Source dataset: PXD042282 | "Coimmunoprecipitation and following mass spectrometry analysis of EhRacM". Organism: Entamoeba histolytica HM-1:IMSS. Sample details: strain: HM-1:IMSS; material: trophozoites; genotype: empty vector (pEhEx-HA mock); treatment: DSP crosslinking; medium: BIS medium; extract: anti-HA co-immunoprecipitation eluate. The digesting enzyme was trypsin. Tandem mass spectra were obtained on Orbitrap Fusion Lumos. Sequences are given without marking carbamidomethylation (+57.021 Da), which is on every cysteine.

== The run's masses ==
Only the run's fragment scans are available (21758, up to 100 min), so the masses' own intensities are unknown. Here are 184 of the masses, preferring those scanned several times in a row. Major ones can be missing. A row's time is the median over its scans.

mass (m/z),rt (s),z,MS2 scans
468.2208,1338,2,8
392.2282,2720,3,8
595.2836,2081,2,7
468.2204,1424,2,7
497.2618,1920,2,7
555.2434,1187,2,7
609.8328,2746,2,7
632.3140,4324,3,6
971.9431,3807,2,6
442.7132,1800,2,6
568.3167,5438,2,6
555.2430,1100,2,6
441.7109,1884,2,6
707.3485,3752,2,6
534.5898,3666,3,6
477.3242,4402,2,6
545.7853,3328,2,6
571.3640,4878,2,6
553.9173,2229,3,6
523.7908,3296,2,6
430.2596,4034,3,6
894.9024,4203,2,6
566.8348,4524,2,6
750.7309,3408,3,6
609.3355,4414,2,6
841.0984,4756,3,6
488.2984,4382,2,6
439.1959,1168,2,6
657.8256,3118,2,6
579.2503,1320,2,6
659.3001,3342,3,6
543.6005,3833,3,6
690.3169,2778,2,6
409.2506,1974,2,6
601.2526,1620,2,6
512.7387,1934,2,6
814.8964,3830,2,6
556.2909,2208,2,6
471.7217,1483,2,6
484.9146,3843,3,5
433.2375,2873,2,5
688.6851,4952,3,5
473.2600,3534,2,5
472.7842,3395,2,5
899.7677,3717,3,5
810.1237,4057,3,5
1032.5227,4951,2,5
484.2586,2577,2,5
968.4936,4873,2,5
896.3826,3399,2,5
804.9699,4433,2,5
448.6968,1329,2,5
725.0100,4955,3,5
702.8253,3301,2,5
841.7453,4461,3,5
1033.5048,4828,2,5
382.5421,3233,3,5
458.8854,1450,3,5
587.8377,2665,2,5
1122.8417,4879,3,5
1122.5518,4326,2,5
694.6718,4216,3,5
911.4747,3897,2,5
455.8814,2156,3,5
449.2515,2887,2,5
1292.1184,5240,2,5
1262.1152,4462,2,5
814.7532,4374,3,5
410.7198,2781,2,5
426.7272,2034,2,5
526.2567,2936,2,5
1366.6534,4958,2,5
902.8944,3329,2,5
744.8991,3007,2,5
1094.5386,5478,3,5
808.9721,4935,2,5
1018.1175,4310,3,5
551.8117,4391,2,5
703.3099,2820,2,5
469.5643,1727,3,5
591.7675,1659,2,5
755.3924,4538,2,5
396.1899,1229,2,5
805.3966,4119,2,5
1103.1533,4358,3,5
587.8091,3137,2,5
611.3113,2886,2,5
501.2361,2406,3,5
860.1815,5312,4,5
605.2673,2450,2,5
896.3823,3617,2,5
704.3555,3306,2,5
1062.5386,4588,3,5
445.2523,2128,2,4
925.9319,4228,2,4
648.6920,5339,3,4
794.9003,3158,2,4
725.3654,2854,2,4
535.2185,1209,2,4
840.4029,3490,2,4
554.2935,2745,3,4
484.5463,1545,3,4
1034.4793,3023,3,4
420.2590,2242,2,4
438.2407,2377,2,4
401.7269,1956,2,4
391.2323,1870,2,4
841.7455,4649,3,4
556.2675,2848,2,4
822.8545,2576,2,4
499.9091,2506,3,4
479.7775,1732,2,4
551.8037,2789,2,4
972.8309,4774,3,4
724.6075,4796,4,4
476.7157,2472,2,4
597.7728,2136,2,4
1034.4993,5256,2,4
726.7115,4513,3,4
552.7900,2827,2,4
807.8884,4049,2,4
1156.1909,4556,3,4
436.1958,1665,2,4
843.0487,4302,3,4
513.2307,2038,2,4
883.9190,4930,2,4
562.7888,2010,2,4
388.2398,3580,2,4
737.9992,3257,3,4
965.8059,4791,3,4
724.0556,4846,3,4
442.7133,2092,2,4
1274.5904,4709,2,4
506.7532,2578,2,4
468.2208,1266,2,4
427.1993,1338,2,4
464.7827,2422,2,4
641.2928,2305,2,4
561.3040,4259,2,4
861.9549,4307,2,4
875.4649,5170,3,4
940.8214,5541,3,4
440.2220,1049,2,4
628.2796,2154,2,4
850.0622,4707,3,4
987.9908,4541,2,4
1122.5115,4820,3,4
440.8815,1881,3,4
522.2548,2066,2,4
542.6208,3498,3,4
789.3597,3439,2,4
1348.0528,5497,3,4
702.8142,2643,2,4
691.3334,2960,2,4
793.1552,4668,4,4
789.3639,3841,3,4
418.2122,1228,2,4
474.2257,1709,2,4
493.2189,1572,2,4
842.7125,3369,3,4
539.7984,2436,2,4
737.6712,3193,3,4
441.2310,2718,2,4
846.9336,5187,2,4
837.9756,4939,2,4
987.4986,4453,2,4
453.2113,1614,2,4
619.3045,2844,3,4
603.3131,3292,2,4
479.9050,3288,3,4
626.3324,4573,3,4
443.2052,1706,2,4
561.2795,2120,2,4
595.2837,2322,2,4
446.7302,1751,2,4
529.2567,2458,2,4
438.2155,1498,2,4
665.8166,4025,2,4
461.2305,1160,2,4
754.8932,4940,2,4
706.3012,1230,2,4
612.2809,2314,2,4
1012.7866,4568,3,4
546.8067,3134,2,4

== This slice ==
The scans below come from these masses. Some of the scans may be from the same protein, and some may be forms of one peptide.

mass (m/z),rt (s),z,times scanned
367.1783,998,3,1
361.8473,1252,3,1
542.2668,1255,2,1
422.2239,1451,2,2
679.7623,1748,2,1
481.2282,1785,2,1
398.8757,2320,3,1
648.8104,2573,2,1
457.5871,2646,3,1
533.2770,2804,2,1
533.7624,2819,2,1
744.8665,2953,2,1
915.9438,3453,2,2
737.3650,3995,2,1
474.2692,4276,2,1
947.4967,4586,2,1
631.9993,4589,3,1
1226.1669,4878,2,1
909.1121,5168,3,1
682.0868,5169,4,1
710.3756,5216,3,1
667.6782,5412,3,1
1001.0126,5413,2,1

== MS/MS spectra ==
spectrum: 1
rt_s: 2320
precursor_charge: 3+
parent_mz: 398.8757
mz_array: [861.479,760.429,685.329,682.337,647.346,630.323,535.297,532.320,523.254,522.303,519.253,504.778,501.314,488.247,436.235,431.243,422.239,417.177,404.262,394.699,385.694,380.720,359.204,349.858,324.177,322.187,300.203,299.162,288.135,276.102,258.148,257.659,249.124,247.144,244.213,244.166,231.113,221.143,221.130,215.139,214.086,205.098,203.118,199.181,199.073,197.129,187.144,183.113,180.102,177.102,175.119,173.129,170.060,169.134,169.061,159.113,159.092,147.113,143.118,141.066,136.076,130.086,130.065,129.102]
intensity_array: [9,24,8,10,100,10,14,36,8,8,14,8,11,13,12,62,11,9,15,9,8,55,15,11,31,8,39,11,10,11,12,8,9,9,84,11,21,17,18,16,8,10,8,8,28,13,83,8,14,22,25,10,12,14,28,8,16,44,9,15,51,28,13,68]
Annotation:
mz,ion
147.113,y1
404.262,y3
532.320,y4
647.346,y5
324.177,y5 2+
760.429,y6
380.720,y6 2+
861.479,y7
431.243,y7 2+
504.778,y8 2+
129.102,y1-H2O
130.086,y1-NH3
257.659,y4-H2O 2+
258.148,y4-NH3 2+
630.323,y5-NH3
422.239,y7-H2O 2+
169.061,b2-H2O
417.177,b4-H2O
Likeliest peptide: EGFTLDQTRK (99%)

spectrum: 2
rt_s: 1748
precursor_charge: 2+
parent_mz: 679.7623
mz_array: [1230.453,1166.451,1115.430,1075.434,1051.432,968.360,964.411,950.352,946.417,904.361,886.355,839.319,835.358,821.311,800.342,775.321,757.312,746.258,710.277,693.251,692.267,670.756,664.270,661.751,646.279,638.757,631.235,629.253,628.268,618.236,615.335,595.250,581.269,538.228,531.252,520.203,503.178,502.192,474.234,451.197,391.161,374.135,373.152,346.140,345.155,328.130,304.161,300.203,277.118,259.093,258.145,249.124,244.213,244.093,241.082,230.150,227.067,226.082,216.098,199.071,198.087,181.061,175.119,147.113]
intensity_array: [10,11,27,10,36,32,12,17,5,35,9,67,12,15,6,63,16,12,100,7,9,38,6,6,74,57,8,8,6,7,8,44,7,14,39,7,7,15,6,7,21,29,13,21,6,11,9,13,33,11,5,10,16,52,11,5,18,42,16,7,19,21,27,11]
Annotation: none made
Likeliest peptide: unassigned

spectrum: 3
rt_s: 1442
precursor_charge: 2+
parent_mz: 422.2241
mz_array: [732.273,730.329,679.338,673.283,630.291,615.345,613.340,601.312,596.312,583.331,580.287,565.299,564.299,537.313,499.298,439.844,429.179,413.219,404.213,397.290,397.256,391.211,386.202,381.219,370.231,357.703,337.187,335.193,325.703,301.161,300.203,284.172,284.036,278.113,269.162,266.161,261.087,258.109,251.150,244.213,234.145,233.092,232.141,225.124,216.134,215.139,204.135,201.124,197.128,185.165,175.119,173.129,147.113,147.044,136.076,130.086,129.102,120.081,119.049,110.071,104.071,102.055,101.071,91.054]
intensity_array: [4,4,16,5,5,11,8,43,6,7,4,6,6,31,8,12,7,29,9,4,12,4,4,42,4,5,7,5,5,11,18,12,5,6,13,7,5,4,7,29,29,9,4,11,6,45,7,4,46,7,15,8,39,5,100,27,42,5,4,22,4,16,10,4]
Annotation:
mz,ion
147.113,y1
284.172,y2
397.256,y3
601.312,y5
301.161,y5 2+
357.703,y6 2+
129.102,y1-H2O
130.086,y1-NH3
266.161,y2-H2O
537.313,y5-CH4SO
269.162,y5-CH4SO 2+
325.703,y6-CH4SO 2+
225.124,b2-H2O
429.179,b4-H2O
102.055,a1
215.139,a2
413.219,precursor-H2O 2+
110.071,imm. H
Likeliest peptide: ELGM[Oxidation]LHK (99%)

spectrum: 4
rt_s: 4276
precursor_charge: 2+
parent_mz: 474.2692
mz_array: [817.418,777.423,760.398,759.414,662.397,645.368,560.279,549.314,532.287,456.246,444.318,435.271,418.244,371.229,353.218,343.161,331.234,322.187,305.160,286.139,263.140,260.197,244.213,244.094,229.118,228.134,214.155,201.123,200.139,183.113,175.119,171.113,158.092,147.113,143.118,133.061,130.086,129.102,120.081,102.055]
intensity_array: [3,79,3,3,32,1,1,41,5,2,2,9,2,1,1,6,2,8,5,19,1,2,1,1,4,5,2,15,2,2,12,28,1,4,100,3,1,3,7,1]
Annotation:
mz,ion
175.119,y1
322.187,y2
435.271,y3
549.314,y4
662.397,y5
777.423,y6
171.113,b2
286.139,b3
158.092,y1-NH3
305.160,y2-NH3
418.244,y3-NH3
532.287,y4-NH3
645.368,y5-NH3
759.414,y6-H2O
760.398,y6-NH3
143.118,a2
200.139,internal-IN-CO
201.123,internal-LD-CO
228.134,internal-IN
229.118,internal-LD
343.161,internal-DIN
456.246,internal-LDIN
120.081,imm. F
Likeliest peptide: GLDINLFR (99%)

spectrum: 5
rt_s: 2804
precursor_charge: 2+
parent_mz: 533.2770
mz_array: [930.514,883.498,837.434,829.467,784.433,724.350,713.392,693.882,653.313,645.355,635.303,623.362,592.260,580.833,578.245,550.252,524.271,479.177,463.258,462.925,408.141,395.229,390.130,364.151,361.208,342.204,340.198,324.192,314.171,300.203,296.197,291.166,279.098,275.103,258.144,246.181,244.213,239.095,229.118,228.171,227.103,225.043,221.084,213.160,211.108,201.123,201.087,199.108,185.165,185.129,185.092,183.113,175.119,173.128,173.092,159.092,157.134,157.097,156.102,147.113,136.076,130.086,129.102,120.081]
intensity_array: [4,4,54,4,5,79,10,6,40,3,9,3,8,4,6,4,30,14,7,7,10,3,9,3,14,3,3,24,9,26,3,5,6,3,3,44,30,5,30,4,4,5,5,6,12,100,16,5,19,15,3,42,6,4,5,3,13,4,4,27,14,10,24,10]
Annotation:
mz,ion
147.113,y1
246.181,y2
361.208,y3
524.271,y4
653.313,y5
724.350,y6
837.434,y7
229.118,b2
342.204,b3
129.102,y1-H2O
130.086,y1-NH3
228.171,y2-H2O
635.303,y5-H2O
211.108,b2-H2O
324.192,b3-H2O
395.229,b4-H2O
201.123,a2
157.134,internal-LA-CO
173.092,internal-AE-CO
185.129,internal-LA
185.165,internal-VL-CO
201.087,internal-AE
213.160,internal-VL
279.098,internal-YD
314.171,internal-LAE
364.151,internal-AEY
390.130,internal-EYD-H2O
408.141,internal-EYD
479.177,internal-AEYD
136.076,imm. Y
Likeliest peptide: EVLAEYDVK (99%)

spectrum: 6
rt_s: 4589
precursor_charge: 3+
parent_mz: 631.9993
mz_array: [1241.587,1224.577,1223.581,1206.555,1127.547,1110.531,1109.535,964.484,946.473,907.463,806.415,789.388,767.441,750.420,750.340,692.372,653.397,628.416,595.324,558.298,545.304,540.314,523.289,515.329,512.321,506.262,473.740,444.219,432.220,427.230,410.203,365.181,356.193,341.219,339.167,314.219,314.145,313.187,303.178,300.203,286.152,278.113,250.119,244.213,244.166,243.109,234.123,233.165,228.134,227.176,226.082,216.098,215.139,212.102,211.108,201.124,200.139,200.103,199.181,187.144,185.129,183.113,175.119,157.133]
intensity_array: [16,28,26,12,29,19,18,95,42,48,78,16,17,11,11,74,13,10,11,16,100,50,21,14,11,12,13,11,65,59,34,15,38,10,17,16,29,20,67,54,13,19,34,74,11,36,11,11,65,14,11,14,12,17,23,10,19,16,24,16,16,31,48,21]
Annotation:
mz,ion
175.119,y1
303.178,y2
432.220,y3
545.304,y4
692.372,y5
806.415,y6
907.463,y7
964.484,y8
1127.547,y9
1241.587,y10
228.134,b2
356.193,b3
427.230,b4
540.314,b5
653.397,b6
767.441,b7
286.152,y2-NH3
789.388,y6-NH3
946.473,y8-H2O
473.740,y8-H2O 2+
1109.535,y9-H2O
1110.531,y9-NH3
1223.581,y10-H2O
211.108,b2-NH3
339.167,b3-NH3
410.203,b4-NH3
523.289,b5-NH3
750.420,b7-NH3
200.139,a2
512.321,a5
157.133,internal-AL-CO
185.129,internal-AL
199.181,internal-LI-CO
200.103,internal-QA
216.098,internal-TN
227.176,internal-LI
243.109,internal-NQ
250.119,internal-NY-CO
278.113,internal-NY
313.187,internal-QAL
314.145,internal-NQA
341.219,internal-LIN
1224.577,y10-H2O isotope
Likeliest peptide: LNQALINYGTNFLEQR (99%)

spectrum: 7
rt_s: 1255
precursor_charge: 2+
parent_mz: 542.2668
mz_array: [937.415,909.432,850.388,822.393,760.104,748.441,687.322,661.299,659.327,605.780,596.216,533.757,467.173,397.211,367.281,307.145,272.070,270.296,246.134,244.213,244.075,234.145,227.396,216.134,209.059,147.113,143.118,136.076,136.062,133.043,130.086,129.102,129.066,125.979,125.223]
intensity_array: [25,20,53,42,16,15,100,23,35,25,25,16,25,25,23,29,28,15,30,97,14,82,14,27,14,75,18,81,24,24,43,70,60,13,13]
Annotation:
mz,ion
147.113,y1
234.145,y2
397.211,y3
687.322,b7
850.388,b8
937.415,b9
129.102,y1-H2O
130.086,y1-NH3
216.134,y2-H2O
659.327,a7
822.393,a8
533.757,precursor-NH3 2+
136.076,imm. Y
Likeliest peptide: MRGEGGVYSK (90%)

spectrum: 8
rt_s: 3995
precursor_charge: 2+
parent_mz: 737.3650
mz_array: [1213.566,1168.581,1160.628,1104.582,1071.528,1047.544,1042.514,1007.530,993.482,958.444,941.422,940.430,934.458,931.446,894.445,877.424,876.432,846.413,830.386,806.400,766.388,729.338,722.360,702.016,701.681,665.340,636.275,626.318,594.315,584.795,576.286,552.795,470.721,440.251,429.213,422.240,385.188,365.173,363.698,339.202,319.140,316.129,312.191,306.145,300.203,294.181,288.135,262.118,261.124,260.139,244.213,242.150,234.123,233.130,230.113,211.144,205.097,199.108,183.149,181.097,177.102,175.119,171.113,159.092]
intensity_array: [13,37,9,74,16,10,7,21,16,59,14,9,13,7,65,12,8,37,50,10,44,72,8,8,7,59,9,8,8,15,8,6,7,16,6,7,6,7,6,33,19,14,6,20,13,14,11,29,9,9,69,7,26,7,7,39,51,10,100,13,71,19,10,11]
Annotation:
mz,ion
175.119,y1
729.338,y5
830.386,y6
958.444,y7
1071.528,y8
1168.581,y9
584.795,y9 2+
205.097,b2
306.145,b3
665.340,y5-CH4SO
766.388,y6-CH4SO
894.445,y7-CH4SO
940.430,y7-H2O
941.422,y7-NH3
470.721,y7-H2O 2+
1007.530,y8-CH4SO
1104.582,y9-CH4SO
552.795,y9-CH4SO 2+
576.286,y9-NH3 2+
288.135,b3-H2O
385.188,b4-H2O
177.102,a2
294.181,internal-TPI-H2O
312.191,internal-TPI
339.202,internal-PIQ
440.251,internal-TPIQ
Likeliest peptide: GFTPIQTPYFM[Oxidation]R (99%)

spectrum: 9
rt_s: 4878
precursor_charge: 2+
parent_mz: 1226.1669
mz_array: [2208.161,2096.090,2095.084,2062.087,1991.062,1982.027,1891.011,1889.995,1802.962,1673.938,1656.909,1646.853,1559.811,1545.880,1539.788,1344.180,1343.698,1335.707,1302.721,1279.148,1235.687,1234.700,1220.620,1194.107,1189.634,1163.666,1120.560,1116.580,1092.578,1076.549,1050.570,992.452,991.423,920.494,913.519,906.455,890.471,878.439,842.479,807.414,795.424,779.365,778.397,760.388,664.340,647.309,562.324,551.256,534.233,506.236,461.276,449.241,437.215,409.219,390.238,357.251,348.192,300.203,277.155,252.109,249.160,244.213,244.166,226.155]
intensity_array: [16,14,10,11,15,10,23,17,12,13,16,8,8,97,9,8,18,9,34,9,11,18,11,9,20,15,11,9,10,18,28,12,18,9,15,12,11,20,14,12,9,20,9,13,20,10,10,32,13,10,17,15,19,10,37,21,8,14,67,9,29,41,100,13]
Annotation:
mz,ion
244.166,y2
357.251,y3
842.479,y7
913.519,y8
1050.570,y9
1163.666,y10
1234.700,y11
1545.880,y14
1673.938,y15
1802.962,y16
1889.995,y17
1991.062,y18
2062.087,y19
277.155,b2
390.238,b3
461.276,b4
562.324,b5
778.397,b7
906.455,b8
1116.580,b10
1982.027,b18
2095.084,b19
2208.161,b20
226.155,y2-H2O
1656.909,y15-NH3
760.388,b7-H2O
249.160,a2
1891.011,y17 isotope
2096.090,b19 isotope
Likeliest peptide: YLIATSEQPLTALHAGEWILPK (99%)

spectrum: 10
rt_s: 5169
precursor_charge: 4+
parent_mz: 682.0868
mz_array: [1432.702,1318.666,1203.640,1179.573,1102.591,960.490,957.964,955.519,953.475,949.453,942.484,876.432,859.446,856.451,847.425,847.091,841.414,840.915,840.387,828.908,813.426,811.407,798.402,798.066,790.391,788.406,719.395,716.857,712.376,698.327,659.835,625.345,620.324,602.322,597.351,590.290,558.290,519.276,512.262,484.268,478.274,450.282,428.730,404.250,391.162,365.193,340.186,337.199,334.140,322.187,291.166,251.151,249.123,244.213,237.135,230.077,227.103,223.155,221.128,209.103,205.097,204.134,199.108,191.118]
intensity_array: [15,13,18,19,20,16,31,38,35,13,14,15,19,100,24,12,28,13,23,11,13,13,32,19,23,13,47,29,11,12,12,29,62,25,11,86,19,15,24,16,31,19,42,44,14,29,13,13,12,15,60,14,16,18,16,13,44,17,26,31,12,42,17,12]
Annotation:
mz,ion
204.134,y2
291.166,y3
404.250,y4
519.276,y5
620.324,y6
719.395,y7
856.451,y8
428.730,y8 2+
955.519,y9
1102.591,y10
1203.640,y11
602.322,y11 2+
1318.666,y12
659.835,y12 2+
1432.702,y13
716.857,y13 2+
790.391,y14 2+
840.915,y15 2+
876.432,y16 2+
957.964,y17 2+
798.066,y22 3+
847.091,y23 3+
334.140,b3
391.162,b4
698.327,b7
811.407,b8
949.453,y17-NH3 2+
205.097,internal-FG
209.103,internal-AH
221.128,internal-TF-CO
223.155,internal-HI-CO
230.077,internal-ND
237.135,internal-VH
249.123,internal-TF
251.151,internal-HI
322.187,internal-AHI
365.193,internal-GVAH
798.402,y22 3+ isotope
847.425,y23 3+ isotope
Likeliest peptide: DAFGVAHIYATFNDTFVHVTDISGK (99%)

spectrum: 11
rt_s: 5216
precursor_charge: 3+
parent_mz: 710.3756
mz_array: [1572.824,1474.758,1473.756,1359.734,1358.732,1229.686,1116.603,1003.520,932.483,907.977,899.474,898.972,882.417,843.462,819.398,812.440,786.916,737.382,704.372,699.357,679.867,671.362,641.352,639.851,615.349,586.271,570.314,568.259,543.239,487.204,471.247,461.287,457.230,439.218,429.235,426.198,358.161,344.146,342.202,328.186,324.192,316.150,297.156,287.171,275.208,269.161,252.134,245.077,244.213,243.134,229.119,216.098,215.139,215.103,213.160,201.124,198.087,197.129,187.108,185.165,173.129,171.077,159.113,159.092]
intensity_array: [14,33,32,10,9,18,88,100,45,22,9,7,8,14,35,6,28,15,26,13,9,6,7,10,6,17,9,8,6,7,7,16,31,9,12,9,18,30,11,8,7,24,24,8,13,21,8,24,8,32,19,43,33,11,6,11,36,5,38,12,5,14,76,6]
Annotation:
mz,ion
275.208,y2
461.287,y3
704.372,y5
819.398,y6
932.483,y7
1003.520,y8
1116.603,y9
1229.686,y10
615.349,y10 2+
1358.732,y11
679.867,y11 2+
1473.756,y12
737.382,y12 2+
1572.824,y13
786.916,y13 2+
843.462,y14 2+
907.977,y15 2+
216.098,b3
671.362,y11-NH3 2+
898.972,y15-H2O 2+
899.474,y15-NH3 2+
198.087,b3-H2O
297.156,b4-H2O
426.198,b5-H2O
882.417,b9-H2O
159.113,internal-SV-CO
185.165,internal-IV-CO
187.108,internal-SV
201.124,internal-VE-CO
213.160,internal-IV
215.103,internal-VD
215.139,internal-EI-CO
229.119,internal-VE
243.134,internal-EI
245.077,internal-DE
316.150,internal-SVE
324.192,internal-VEI-H2O
328.186,internal-IVD
342.202,internal-VEI
344.146,internal-VDE
358.161,internal-DEI
429.235,internal-SVEI
457.230,internal-EIVD
471.247,internal-DEIL
159.092,imm. W
1359.734,y11 isotope
1474.758,y12 isotope
Likeliest peptide: GASVEIVDEILALDNEWKK (99%)

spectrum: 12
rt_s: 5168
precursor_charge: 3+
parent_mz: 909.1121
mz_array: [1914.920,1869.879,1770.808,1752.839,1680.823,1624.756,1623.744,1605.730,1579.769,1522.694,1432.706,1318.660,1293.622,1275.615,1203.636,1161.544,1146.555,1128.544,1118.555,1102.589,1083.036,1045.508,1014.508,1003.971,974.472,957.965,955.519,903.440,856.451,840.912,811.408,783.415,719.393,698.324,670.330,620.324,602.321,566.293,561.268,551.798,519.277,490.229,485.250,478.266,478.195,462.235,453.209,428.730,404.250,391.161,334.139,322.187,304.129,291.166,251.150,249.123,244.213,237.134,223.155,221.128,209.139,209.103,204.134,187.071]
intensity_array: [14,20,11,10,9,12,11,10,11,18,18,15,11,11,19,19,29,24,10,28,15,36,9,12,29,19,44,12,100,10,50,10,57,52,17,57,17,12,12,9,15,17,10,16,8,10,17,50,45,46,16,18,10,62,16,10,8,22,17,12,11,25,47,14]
The same neutral mass as scan 10, at another charge and at about the same time. Recurring here: that scan's y9, y10, y11, y11 2+, y12, y13, y15 2+ and y17 2+.
Annotation:
mz,ion
204.134,y2
291.166,y3
404.250,y4
519.277,y5
620.324,y6
719.393,y7
856.451,y8
428.730,y8 2+
955.519,y9
478.266,y9 2+
1102.589,y10
551.798,y10 2+
1203.636,y11
602.321,y11 2+
1318.660,y12
1432.706,y13
1579.769,y14
1680.823,y15
840.912,y15 2+
1914.920,y17
957.965,y17 2+
1014.508,y18 2+
1083.036,y19 2+
1118.555,y20 2+
187.071,b2
334.139,b3
391.161,b4
490.229,b5
561.268,b6
698.324,b7
811.408,b8
974.472,b9
1045.508,b10
1146.555,b11
1293.622,b12
1522.694,b14
1623.744,b15
1770.808,b16
1869.879,b17
1003.971,b18 2+
1161.544,b21 2+
1128.544,b11-H2O
1275.615,b12-H2O
1605.730,b15-H2O
462.235,a5
670.330,a7
783.415,a8
903.440,precursor-NH3 3+
209.103,internal-AH
209.139,internal-VH-CO
221.128,internal-TF-CO
223.155,internal-HI-CO
237.134,internal-VH
249.123,internal-TF
251.150,internal-HI
322.187,internal-AHI
453.209,internal-HVTD
478.195,internal-TFND
485.250,internal-AHIY
1624.756,b15 isotope
Likeliest peptide: DAFGVAHIYATFNDTFVHVTDISGK (99%)

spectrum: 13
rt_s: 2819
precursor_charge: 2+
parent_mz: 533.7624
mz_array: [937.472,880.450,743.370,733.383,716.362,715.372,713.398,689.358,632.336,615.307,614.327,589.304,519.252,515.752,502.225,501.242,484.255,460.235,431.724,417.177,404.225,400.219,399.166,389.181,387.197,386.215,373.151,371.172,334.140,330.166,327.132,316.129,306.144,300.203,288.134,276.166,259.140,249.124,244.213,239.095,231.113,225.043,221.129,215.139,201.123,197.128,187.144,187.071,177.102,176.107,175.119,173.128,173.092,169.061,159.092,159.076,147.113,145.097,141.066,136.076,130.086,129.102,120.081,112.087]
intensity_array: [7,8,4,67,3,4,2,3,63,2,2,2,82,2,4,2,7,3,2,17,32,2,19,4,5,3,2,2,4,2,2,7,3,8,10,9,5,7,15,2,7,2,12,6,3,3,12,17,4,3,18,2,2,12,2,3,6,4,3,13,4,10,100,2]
Relative to scan 1, this peptide measures about 128.10 Da lighter. Moved by the same mass: that scan's y3 to 276.166 (y2 here), y4 to 404.225 (y3 here), y5 to 519.252 (y4 here), y6 to 632.336 (y5 here), y7 to 733.383 (y6 here).
Annotation:
mz,ion
175.119,y1
276.166,y2
404.225,y3
519.252,y4
632.336,y5
733.383,y6
880.450,y7
937.472,y8
187.071,b2
334.140,b3
259.140,y2-NH3
386.215,y3-H2O
387.197,y3-NH3
501.242,y4-H2O
502.225,y4-NH3
614.327,y5-H2O
615.307,y5-NH3
715.372,y6-H2O
716.362,y6-NH3
431.724,y7-H2O 2+
460.235,y8-H2O 2+
169.061,b2-H2O
316.129,b3-H2O
417.177,b4-H2O
159.076,a2
306.144,a3
187.144,internal-TL-CO
197.128,internal-TL-H2O
215.139,internal-TL
221.129,internal-FT-CO
231.113,internal-FT-H2O
249.124,internal-FT
330.166,internal-TLD
112.087,imm. R-NH3
120.081,imm. F
Likeliest peptide: EGFTLDQTR (99%)

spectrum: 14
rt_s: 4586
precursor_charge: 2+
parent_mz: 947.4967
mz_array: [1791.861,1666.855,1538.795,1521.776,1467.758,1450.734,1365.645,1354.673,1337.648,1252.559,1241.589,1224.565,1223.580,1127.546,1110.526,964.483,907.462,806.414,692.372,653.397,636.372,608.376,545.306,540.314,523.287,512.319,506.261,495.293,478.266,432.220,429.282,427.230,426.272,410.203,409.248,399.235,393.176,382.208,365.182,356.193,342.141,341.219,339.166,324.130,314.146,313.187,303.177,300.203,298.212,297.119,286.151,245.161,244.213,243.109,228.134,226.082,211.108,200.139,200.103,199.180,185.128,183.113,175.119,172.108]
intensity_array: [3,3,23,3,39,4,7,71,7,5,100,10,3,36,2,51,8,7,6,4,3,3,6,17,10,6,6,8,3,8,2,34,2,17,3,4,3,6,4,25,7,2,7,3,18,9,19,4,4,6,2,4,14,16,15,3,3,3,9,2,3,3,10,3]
The same neutral mass as scan 6, at another charge and at about the same time. Recurring here: scan 6's y3, y4, y5, y6, y7, y8, y9 and y10.
Annotation:
mz,ion
175.119,y1
303.177,y2
432.220,y3
545.306,y4
692.372,y5
806.414,y6
907.462,y7
964.483,y8
1127.546,y9
1241.589,y10
1354.673,y11
1467.758,y12
1538.795,y13
1666.855,y14
228.134,b2
356.193,b3
427.230,b4
540.314,b5
653.397,b6
286.151,y2-NH3
1110.526,y9-NH3
1223.580,y10-H2O
1224.565,y10-NH3
1337.648,y11-NH3
1450.734,y12-NH3
1521.776,y13-NH3
211.108,b2-NH3
339.166,b3-NH3
410.203,b4-NH3
523.287,b5-NH3
636.372,b6-NH3
200.139,a2
399.235,a4
512.319,a5
172.108,internal-QA-CO
185.128,internal-AL
200.103,internal-QA
243.109,internal-NQ
298.212,internal-ALI
313.187,internal-QAL
314.146,internal-NQA
341.219,internal-LIN
426.272,internal-QALI
Likeliest peptide: LNQALINYGTNFLEQR (99%)

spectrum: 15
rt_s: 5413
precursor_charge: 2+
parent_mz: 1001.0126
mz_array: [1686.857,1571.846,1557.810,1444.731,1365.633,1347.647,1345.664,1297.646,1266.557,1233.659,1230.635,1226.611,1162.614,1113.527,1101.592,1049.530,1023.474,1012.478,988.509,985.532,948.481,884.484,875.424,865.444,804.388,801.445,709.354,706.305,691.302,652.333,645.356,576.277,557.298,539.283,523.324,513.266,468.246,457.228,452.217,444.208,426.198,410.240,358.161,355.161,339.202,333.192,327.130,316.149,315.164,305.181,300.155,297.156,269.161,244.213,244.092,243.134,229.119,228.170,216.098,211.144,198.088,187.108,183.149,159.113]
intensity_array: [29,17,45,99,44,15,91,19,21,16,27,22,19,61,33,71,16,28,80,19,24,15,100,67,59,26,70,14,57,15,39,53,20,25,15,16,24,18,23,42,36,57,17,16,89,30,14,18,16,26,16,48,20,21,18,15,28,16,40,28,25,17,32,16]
Relative to scan 11, the neutral mass is about 128.09 Da lighter. Shared peaks include that scan's b3. Shifted by that mass: scan 11's y3 to 333.192 (y2 here), y5 to 576.277 (y4 here), y6 to 691.302 (y5 here), y7 to 804.388 (y6 here), y8 to 875.424 (y7 here).
Annotation:
mz,ion
333.192,y2
576.277,y4
691.302,y5
804.388,y6
875.424,y7
988.509,y8
1101.592,y9
1230.635,y10
1345.664,y11
1444.731,y12
1557.810,y13
1686.857,y14
216.098,b3
315.164,b4
444.208,b5
557.298,b6
198.088,b3-H2O
297.156,b4-H2O
426.198,b5-H2O
539.283,b6-H2O
159.113,internal-SV-CO
187.108,internal-SV
243.134,internal-EI
244.092,internal-NE
316.149,internal-SVE
358.161,internal-DEI
457.228,internal-EIVD
Likeliest peptide: GASVEIVDEILALDNEWK (99%)
Probably mixed in: LDASGDFFGLENVPLQAITM[Oxidation]GVGSIM[Oxidation]SAK [z=3] - b2 229.119, b3 300.155, y3 305.181, y4 452.217, y6 652.333, b7 706.305, y7 709.354, y9 865.444, y10 1012.478, b10 1023.474, y11 1113.527, y12 1226.611, b12 1266.557, y13 1297.646, b13 1365.633

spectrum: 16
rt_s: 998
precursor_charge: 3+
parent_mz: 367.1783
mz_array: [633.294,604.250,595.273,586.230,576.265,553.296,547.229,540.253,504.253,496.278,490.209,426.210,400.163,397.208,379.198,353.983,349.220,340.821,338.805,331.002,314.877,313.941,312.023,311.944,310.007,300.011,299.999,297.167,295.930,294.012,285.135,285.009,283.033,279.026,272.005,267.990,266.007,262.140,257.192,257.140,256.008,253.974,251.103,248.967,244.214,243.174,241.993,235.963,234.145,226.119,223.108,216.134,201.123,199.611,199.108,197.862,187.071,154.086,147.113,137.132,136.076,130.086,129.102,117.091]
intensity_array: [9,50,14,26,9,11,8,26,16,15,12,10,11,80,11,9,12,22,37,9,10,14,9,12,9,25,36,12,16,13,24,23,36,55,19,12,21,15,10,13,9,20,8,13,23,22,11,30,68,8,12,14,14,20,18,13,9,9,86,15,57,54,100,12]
Against scan 7, the neutral mass is about 15.99 Da heavier. The peaks in common include that scan's y1, y2 and y3.
Annotation:
mz,ion
147.113,y1
234.145,y2
397.208,y3
199.108,y3 2+
496.278,y4
553.296,y5
490.209,b4
547.229,b5
604.250,b6
129.102,y1-H2O
130.086,y1-NH3
216.134,y2-H2O
379.198,y3-H2O
297.167,b3-CH4SO
426.210,b4-CH4SO
540.253,b6-CH4SO
136.076,imm. Y
Likeliest peptide: M[Oxidation]RGEGGVYSK (99%)

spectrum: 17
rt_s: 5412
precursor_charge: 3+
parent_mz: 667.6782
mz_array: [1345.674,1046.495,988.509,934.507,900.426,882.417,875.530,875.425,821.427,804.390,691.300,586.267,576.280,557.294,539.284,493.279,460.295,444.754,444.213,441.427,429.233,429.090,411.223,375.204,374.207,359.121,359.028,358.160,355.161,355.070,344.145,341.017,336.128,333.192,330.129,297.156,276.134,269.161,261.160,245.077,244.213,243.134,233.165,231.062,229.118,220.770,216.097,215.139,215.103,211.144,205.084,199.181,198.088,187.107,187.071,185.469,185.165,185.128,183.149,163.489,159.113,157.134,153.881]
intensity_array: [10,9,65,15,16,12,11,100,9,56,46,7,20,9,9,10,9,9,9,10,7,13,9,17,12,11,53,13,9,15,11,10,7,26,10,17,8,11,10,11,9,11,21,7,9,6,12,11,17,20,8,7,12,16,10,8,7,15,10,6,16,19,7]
Same neutral mass as scan 15, in a different charge state and at about the same time. The peaks in common include scan 15's b6, y2, y4, y5, y6, y7, y8 and y11.
Annotation:
mz,ion
333.192,y2
576.280,y4
691.300,y5
804.390,y6
875.425,y7
988.509,y8
1345.674,y11
216.097,b3
444.213,b5
557.294,b6
900.426,b9
198.088,b3-H2O
297.156,b4-H2O
539.284,b6-H2O
882.417,b9-H2O
157.134,internal-LA-CO
159.113,internal-SV-CO
185.128,internal-LA
187.107,internal-SV
215.103,internal-VD
215.139,internal-EI-CO
229.118,internal-VE
243.134,internal-EI
245.077,internal-DE
344.145,internal-VDE
358.160,internal-DEI
359.121,internal-DNE
429.233,internal-SVEI
Likeliest peptide: GASVEIVDEILALDNEWK (99%)

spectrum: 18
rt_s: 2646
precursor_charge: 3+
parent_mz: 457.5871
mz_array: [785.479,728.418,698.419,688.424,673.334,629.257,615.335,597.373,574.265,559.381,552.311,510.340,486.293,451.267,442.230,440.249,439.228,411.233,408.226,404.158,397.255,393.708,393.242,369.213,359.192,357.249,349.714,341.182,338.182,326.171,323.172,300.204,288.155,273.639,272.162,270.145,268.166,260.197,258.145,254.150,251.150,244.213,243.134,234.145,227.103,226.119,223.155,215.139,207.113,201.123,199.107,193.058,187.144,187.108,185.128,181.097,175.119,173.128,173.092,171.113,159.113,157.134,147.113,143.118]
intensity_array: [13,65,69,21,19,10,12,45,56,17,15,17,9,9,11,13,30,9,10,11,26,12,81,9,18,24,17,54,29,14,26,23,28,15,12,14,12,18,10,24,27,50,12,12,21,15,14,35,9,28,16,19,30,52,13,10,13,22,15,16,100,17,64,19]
Annotation:
mz,ion
147.113,y1
260.197,y2
397.255,y3
510.340,y4
597.373,y5
698.419,y6
349.714,y6 2+
404.158,b3
574.265,b5
673.334,b6
258.145,internal-GVT
270.145,internal-VTS-H2O
288.155,internal-VTS
338.182,internal-SLH
439.228,internal-TSLH
451.267,internal-SLHI
Likeliest peptide: CKDLGVTSLHIK (99%)

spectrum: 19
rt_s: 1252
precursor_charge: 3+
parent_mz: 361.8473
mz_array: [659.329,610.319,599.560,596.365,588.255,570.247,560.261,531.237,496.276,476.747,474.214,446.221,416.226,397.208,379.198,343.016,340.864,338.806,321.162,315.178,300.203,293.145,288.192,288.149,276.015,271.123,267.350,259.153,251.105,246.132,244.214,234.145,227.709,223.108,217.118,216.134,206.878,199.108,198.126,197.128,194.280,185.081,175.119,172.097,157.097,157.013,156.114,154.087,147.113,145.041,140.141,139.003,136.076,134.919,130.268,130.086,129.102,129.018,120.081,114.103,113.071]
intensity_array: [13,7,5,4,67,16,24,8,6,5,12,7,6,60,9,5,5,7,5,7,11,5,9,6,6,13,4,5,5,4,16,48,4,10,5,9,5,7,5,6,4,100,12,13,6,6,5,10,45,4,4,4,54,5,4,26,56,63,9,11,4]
Same neutral mass as scan 7, in a different charge state and at about the same time. Shared peaks include that scan's y1, y2 and y3.
Annotation:
mz,ion
147.113,y1
234.145,y2
397.208,y3
199.108,y3 2+
496.276,y4
610.319,y6
476.747,y9 2+
288.149,b2
474.214,b4
531.237,b5
588.255,b6
129.102,y1-H2O
130.086,y1-NH3
216.134,y2-H2O
217.118,y2-NH3
379.198,y3-H2O
271.123,b2-NH3
570.247,b6-H2O
446.221,a4
560.261,a6
157.097,internal-GV
223.108,internal-YS-CO
251.105,internal-YS
136.076,imm. Y
Likeliest peptide: MRGEGGVYSK (99%)

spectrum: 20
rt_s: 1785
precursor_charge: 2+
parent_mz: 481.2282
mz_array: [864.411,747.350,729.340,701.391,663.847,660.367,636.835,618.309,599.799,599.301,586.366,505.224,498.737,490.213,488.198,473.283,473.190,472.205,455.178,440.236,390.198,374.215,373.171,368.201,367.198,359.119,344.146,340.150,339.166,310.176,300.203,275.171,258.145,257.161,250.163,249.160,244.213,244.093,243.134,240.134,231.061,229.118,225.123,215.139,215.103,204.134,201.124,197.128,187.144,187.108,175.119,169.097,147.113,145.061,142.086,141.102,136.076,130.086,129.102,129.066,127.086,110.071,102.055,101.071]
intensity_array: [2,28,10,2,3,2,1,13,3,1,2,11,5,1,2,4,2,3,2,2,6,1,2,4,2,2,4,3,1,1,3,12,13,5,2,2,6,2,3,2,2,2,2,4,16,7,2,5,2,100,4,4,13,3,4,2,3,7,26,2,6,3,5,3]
Annotation:
mz,ion
147.113,y1
275.171,y2
390.198,y3
505.224,y4
618.309,y5
747.350,y6
215.103,b2
344.146,b3
129.102,y1-H2O
130.086,y1-NH3
257.161,y2-H2O
258.145,y2-NH3
373.171,y3-NH3
488.198,y4-NH3
729.340,y6-H2O
187.108,a2
201.124,internal-VE-CO
215.139,internal-EL-CO
225.123,internal-EL-H2O
229.118,internal-VE
231.061,internal-DD
243.134,internal-EL
244.093,internal-DQ
359.119,internal-DDQ
472.205,internal-LDDQ
473.190,internal-ELDD
101.071,imm. Q
102.055,imm. E
Likeliest peptide: DVELDDQK (99%)

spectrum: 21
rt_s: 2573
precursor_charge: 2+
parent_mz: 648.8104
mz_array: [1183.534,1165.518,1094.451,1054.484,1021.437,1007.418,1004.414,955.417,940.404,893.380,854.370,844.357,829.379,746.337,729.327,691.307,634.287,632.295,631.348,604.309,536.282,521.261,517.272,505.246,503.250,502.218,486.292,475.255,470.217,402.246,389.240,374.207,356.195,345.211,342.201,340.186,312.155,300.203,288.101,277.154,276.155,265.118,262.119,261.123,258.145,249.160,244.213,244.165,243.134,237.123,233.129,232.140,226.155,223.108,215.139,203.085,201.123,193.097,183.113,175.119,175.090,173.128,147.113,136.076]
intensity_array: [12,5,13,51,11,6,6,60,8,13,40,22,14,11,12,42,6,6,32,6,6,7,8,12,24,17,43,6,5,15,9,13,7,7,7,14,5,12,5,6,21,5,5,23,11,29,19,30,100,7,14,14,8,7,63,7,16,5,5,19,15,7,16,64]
Annotation:
mz,ion
147.113,y1
244.165,y2
345.211,y3
505.246,y4
634.287,y5
691.307,y6
854.370,y7
955.417,y8
1054.484,y9
1183.534,y10
243.134,b2
342.201,b3
226.155,y2-H2O
1165.518,y10-H2O
215.139,a2
173.128,internal-VT-CO
183.113,internal-VT-H2O
201.123,internal-VT
237.123,internal-TY-CO
265.118,internal-TY
136.076,imm. Y
Likeliest peptide: IEVTYGECTPK (99%)

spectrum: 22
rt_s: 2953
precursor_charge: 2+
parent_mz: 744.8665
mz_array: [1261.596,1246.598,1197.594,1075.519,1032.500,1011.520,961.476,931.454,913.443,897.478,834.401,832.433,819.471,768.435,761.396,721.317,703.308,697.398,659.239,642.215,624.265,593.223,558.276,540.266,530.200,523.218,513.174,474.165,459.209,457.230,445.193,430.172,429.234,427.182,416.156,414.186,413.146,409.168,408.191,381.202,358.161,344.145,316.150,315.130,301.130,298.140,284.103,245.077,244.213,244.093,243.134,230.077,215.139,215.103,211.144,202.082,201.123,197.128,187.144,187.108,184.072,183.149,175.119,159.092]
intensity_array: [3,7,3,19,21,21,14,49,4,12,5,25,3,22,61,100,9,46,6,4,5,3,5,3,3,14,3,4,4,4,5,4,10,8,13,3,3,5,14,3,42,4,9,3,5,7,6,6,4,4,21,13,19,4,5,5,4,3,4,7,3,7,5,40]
Annotation:
mz,ion
408.191,y3
523.218,y4
624.265,y5
721.317,y6
834.401,y7
931.454,y8
1032.500,y9
1246.598,y11
243.134,b2
358.161,b3
457.230,b4
558.276,b5
703.308,y6-H2O
913.443,y8-H2O
540.266,b5-H2O
215.139,a2
429.234,a4
183.149,internal-PI-CO
187.108,internal-DV-CO
201.123,internal-VT
211.144,internal-PI
215.103,internal-DV
245.077,internal-ED
298.140,internal-DVT-H2O
316.150,internal-DVT
344.145,internal-EDV
445.193,internal-EDVT
474.165,internal-PTDC
Likeliest peptide: IEDVTPIPTDCTK (99%)
Probably mixed in: NDWNEAPTGM[Oxidation]LAR [z=2] - y1 175.119, b2 230.077, b3 416.156, b4 530.200, b5 659.239, y7 761.396, y8 832.433, y9 961.476, y10 1075.519, y11 1261.596

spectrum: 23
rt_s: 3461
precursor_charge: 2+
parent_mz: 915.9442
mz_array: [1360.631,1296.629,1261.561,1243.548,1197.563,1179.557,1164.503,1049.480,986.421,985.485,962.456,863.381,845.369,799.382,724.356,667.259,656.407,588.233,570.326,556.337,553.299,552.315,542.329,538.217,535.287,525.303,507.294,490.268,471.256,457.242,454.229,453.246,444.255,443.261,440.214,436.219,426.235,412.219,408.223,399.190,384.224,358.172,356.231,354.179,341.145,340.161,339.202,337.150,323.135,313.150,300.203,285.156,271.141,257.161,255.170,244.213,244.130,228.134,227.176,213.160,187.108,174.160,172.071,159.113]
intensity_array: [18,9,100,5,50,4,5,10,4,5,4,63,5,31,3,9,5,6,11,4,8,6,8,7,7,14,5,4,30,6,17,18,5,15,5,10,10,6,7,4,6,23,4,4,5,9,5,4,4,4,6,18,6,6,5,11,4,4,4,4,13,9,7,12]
Annotation:
mz,ion
538.217,y4
667.259,y5
863.381,y7
962.456,y8
1049.480,y9
1164.503,y10
1261.561,y11
1360.631,y12
187.108,b2
244.130,b3
358.172,b4
471.256,b5
570.326,b6
799.382,y7-CH4SO
845.369,y7-H2O
985.485,y9-CH4SO
1197.563,y11-CH4SO
1243.548,y11-H2O
1296.629,y12-CH4SO
340.161,b4-H2O
341.145,b4-NH3
453.246,b5-H2O
454.229,b5-NH3
552.315,b6-H2O
553.299,b6-NH3
159.113,a2
443.261,a5
542.329,a6
172.071,internal-GN
213.160,internal-IV
228.134,internal-NI
271.141,internal-VGN
285.156,internal-GNI
384.224,internal-VGNI
399.190,internal-VPDS
588.233,internal-PVEM[Oxidation]D
Likeliest peptide: SVGNIVPDSVPVEM[Oxidation]DEK (99%)

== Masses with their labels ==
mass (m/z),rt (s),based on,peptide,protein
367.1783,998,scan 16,M[Oxidation]RGEGGVYSK,"Ribosomal protein S14, putative (B1N2I3)"
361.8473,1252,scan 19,MRGEGGVYSK,"Ribosomal protein S14, putative (B1N2I3)"
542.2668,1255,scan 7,MRGEGGVYSK,"Ribosomal protein S14, putative (B1N2I3)"
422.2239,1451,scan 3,ELGM[Oxidation]LHK,serine--tRNA ligase (C4LV24)
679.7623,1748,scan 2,unknown,-
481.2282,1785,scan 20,DVELDDQK,serine--tRNA ligase (C4LV24)
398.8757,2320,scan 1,EGFTLDQTRK,serine--tRNA ligase (C4LV24)
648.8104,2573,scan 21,IEVTYGECTPK,serine--tRNA ligase (C4LV24)
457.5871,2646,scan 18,CKDLGVTSLHIK,"Ribosomal protein S14, putative (B1N2I3)"
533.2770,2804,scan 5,EVLAEYDVK,serine--tRNA ligase (C4LV24)
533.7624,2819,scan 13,EGFTLDQTR,serine--tRNA ligase (C4LV24)
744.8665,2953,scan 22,IEDVTPIPTDCTK,"Ribosomal protein S14, putative (B1N2I3)"
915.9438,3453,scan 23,SVGNIVPDSVPVEM[Oxidation]DEK,serine--tRNA ligase (C4LV24)
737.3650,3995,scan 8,GFTPIQTPYFM[Oxidation]R,serine--tRNA ligase (C4LV24)
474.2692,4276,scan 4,GLDINLFR,serine--tRNA ligase (C4LV24)
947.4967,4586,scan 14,LNQALINYGTNFLEQR,serine--tRNA ligase (C4LV24)
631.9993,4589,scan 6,LNQALINYGTNFLEQR,serine--tRNA ligase (C4LV24)
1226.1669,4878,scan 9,YLIATSEQPLTALHAGEWILPK,serine--tRNA ligase (C4LV24)
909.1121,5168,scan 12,DAFGVAHIYATFNDTFVHVTDISGK,"Ribosomal protein S14, putative (B1N2I3)"
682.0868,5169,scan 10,DAFGVAHIYATFNDTFVHVTDISGK,"Ribosomal protein S14, putative (B1N2I3)"
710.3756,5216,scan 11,GASVEIVDEILALDNEWKK,serine--tRNA ligase (C4LV24)
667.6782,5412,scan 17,GASVEIVDEILALDNEWK,serine--tRNA ligase (C4LV24)
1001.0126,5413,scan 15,GASVEIVDEILALDNEWK,serine--tRNA ligase (C4LV24)

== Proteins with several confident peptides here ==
- Scans 1, 3, 4, 5, 6, 8, 9, 11, 13, 14, 15, 17, 20, 21 and 23: 13 peptides of serine--tRNA ligase (EHI_092640, C4LV24). These scans cover residues 2-9, 23-51, 59-65, 74-82, 110-126, 130-140, 177-204 and 229-258 of its 453 residues.
- Scans 7, 10, 12, 16, 18, 19 and 22: 4 peptides of Ribosomal protein S14, putative (EHI_012360, B1N2I3). These scans cover residues 21-45, 80-101 and 124-136 of its 146 residues.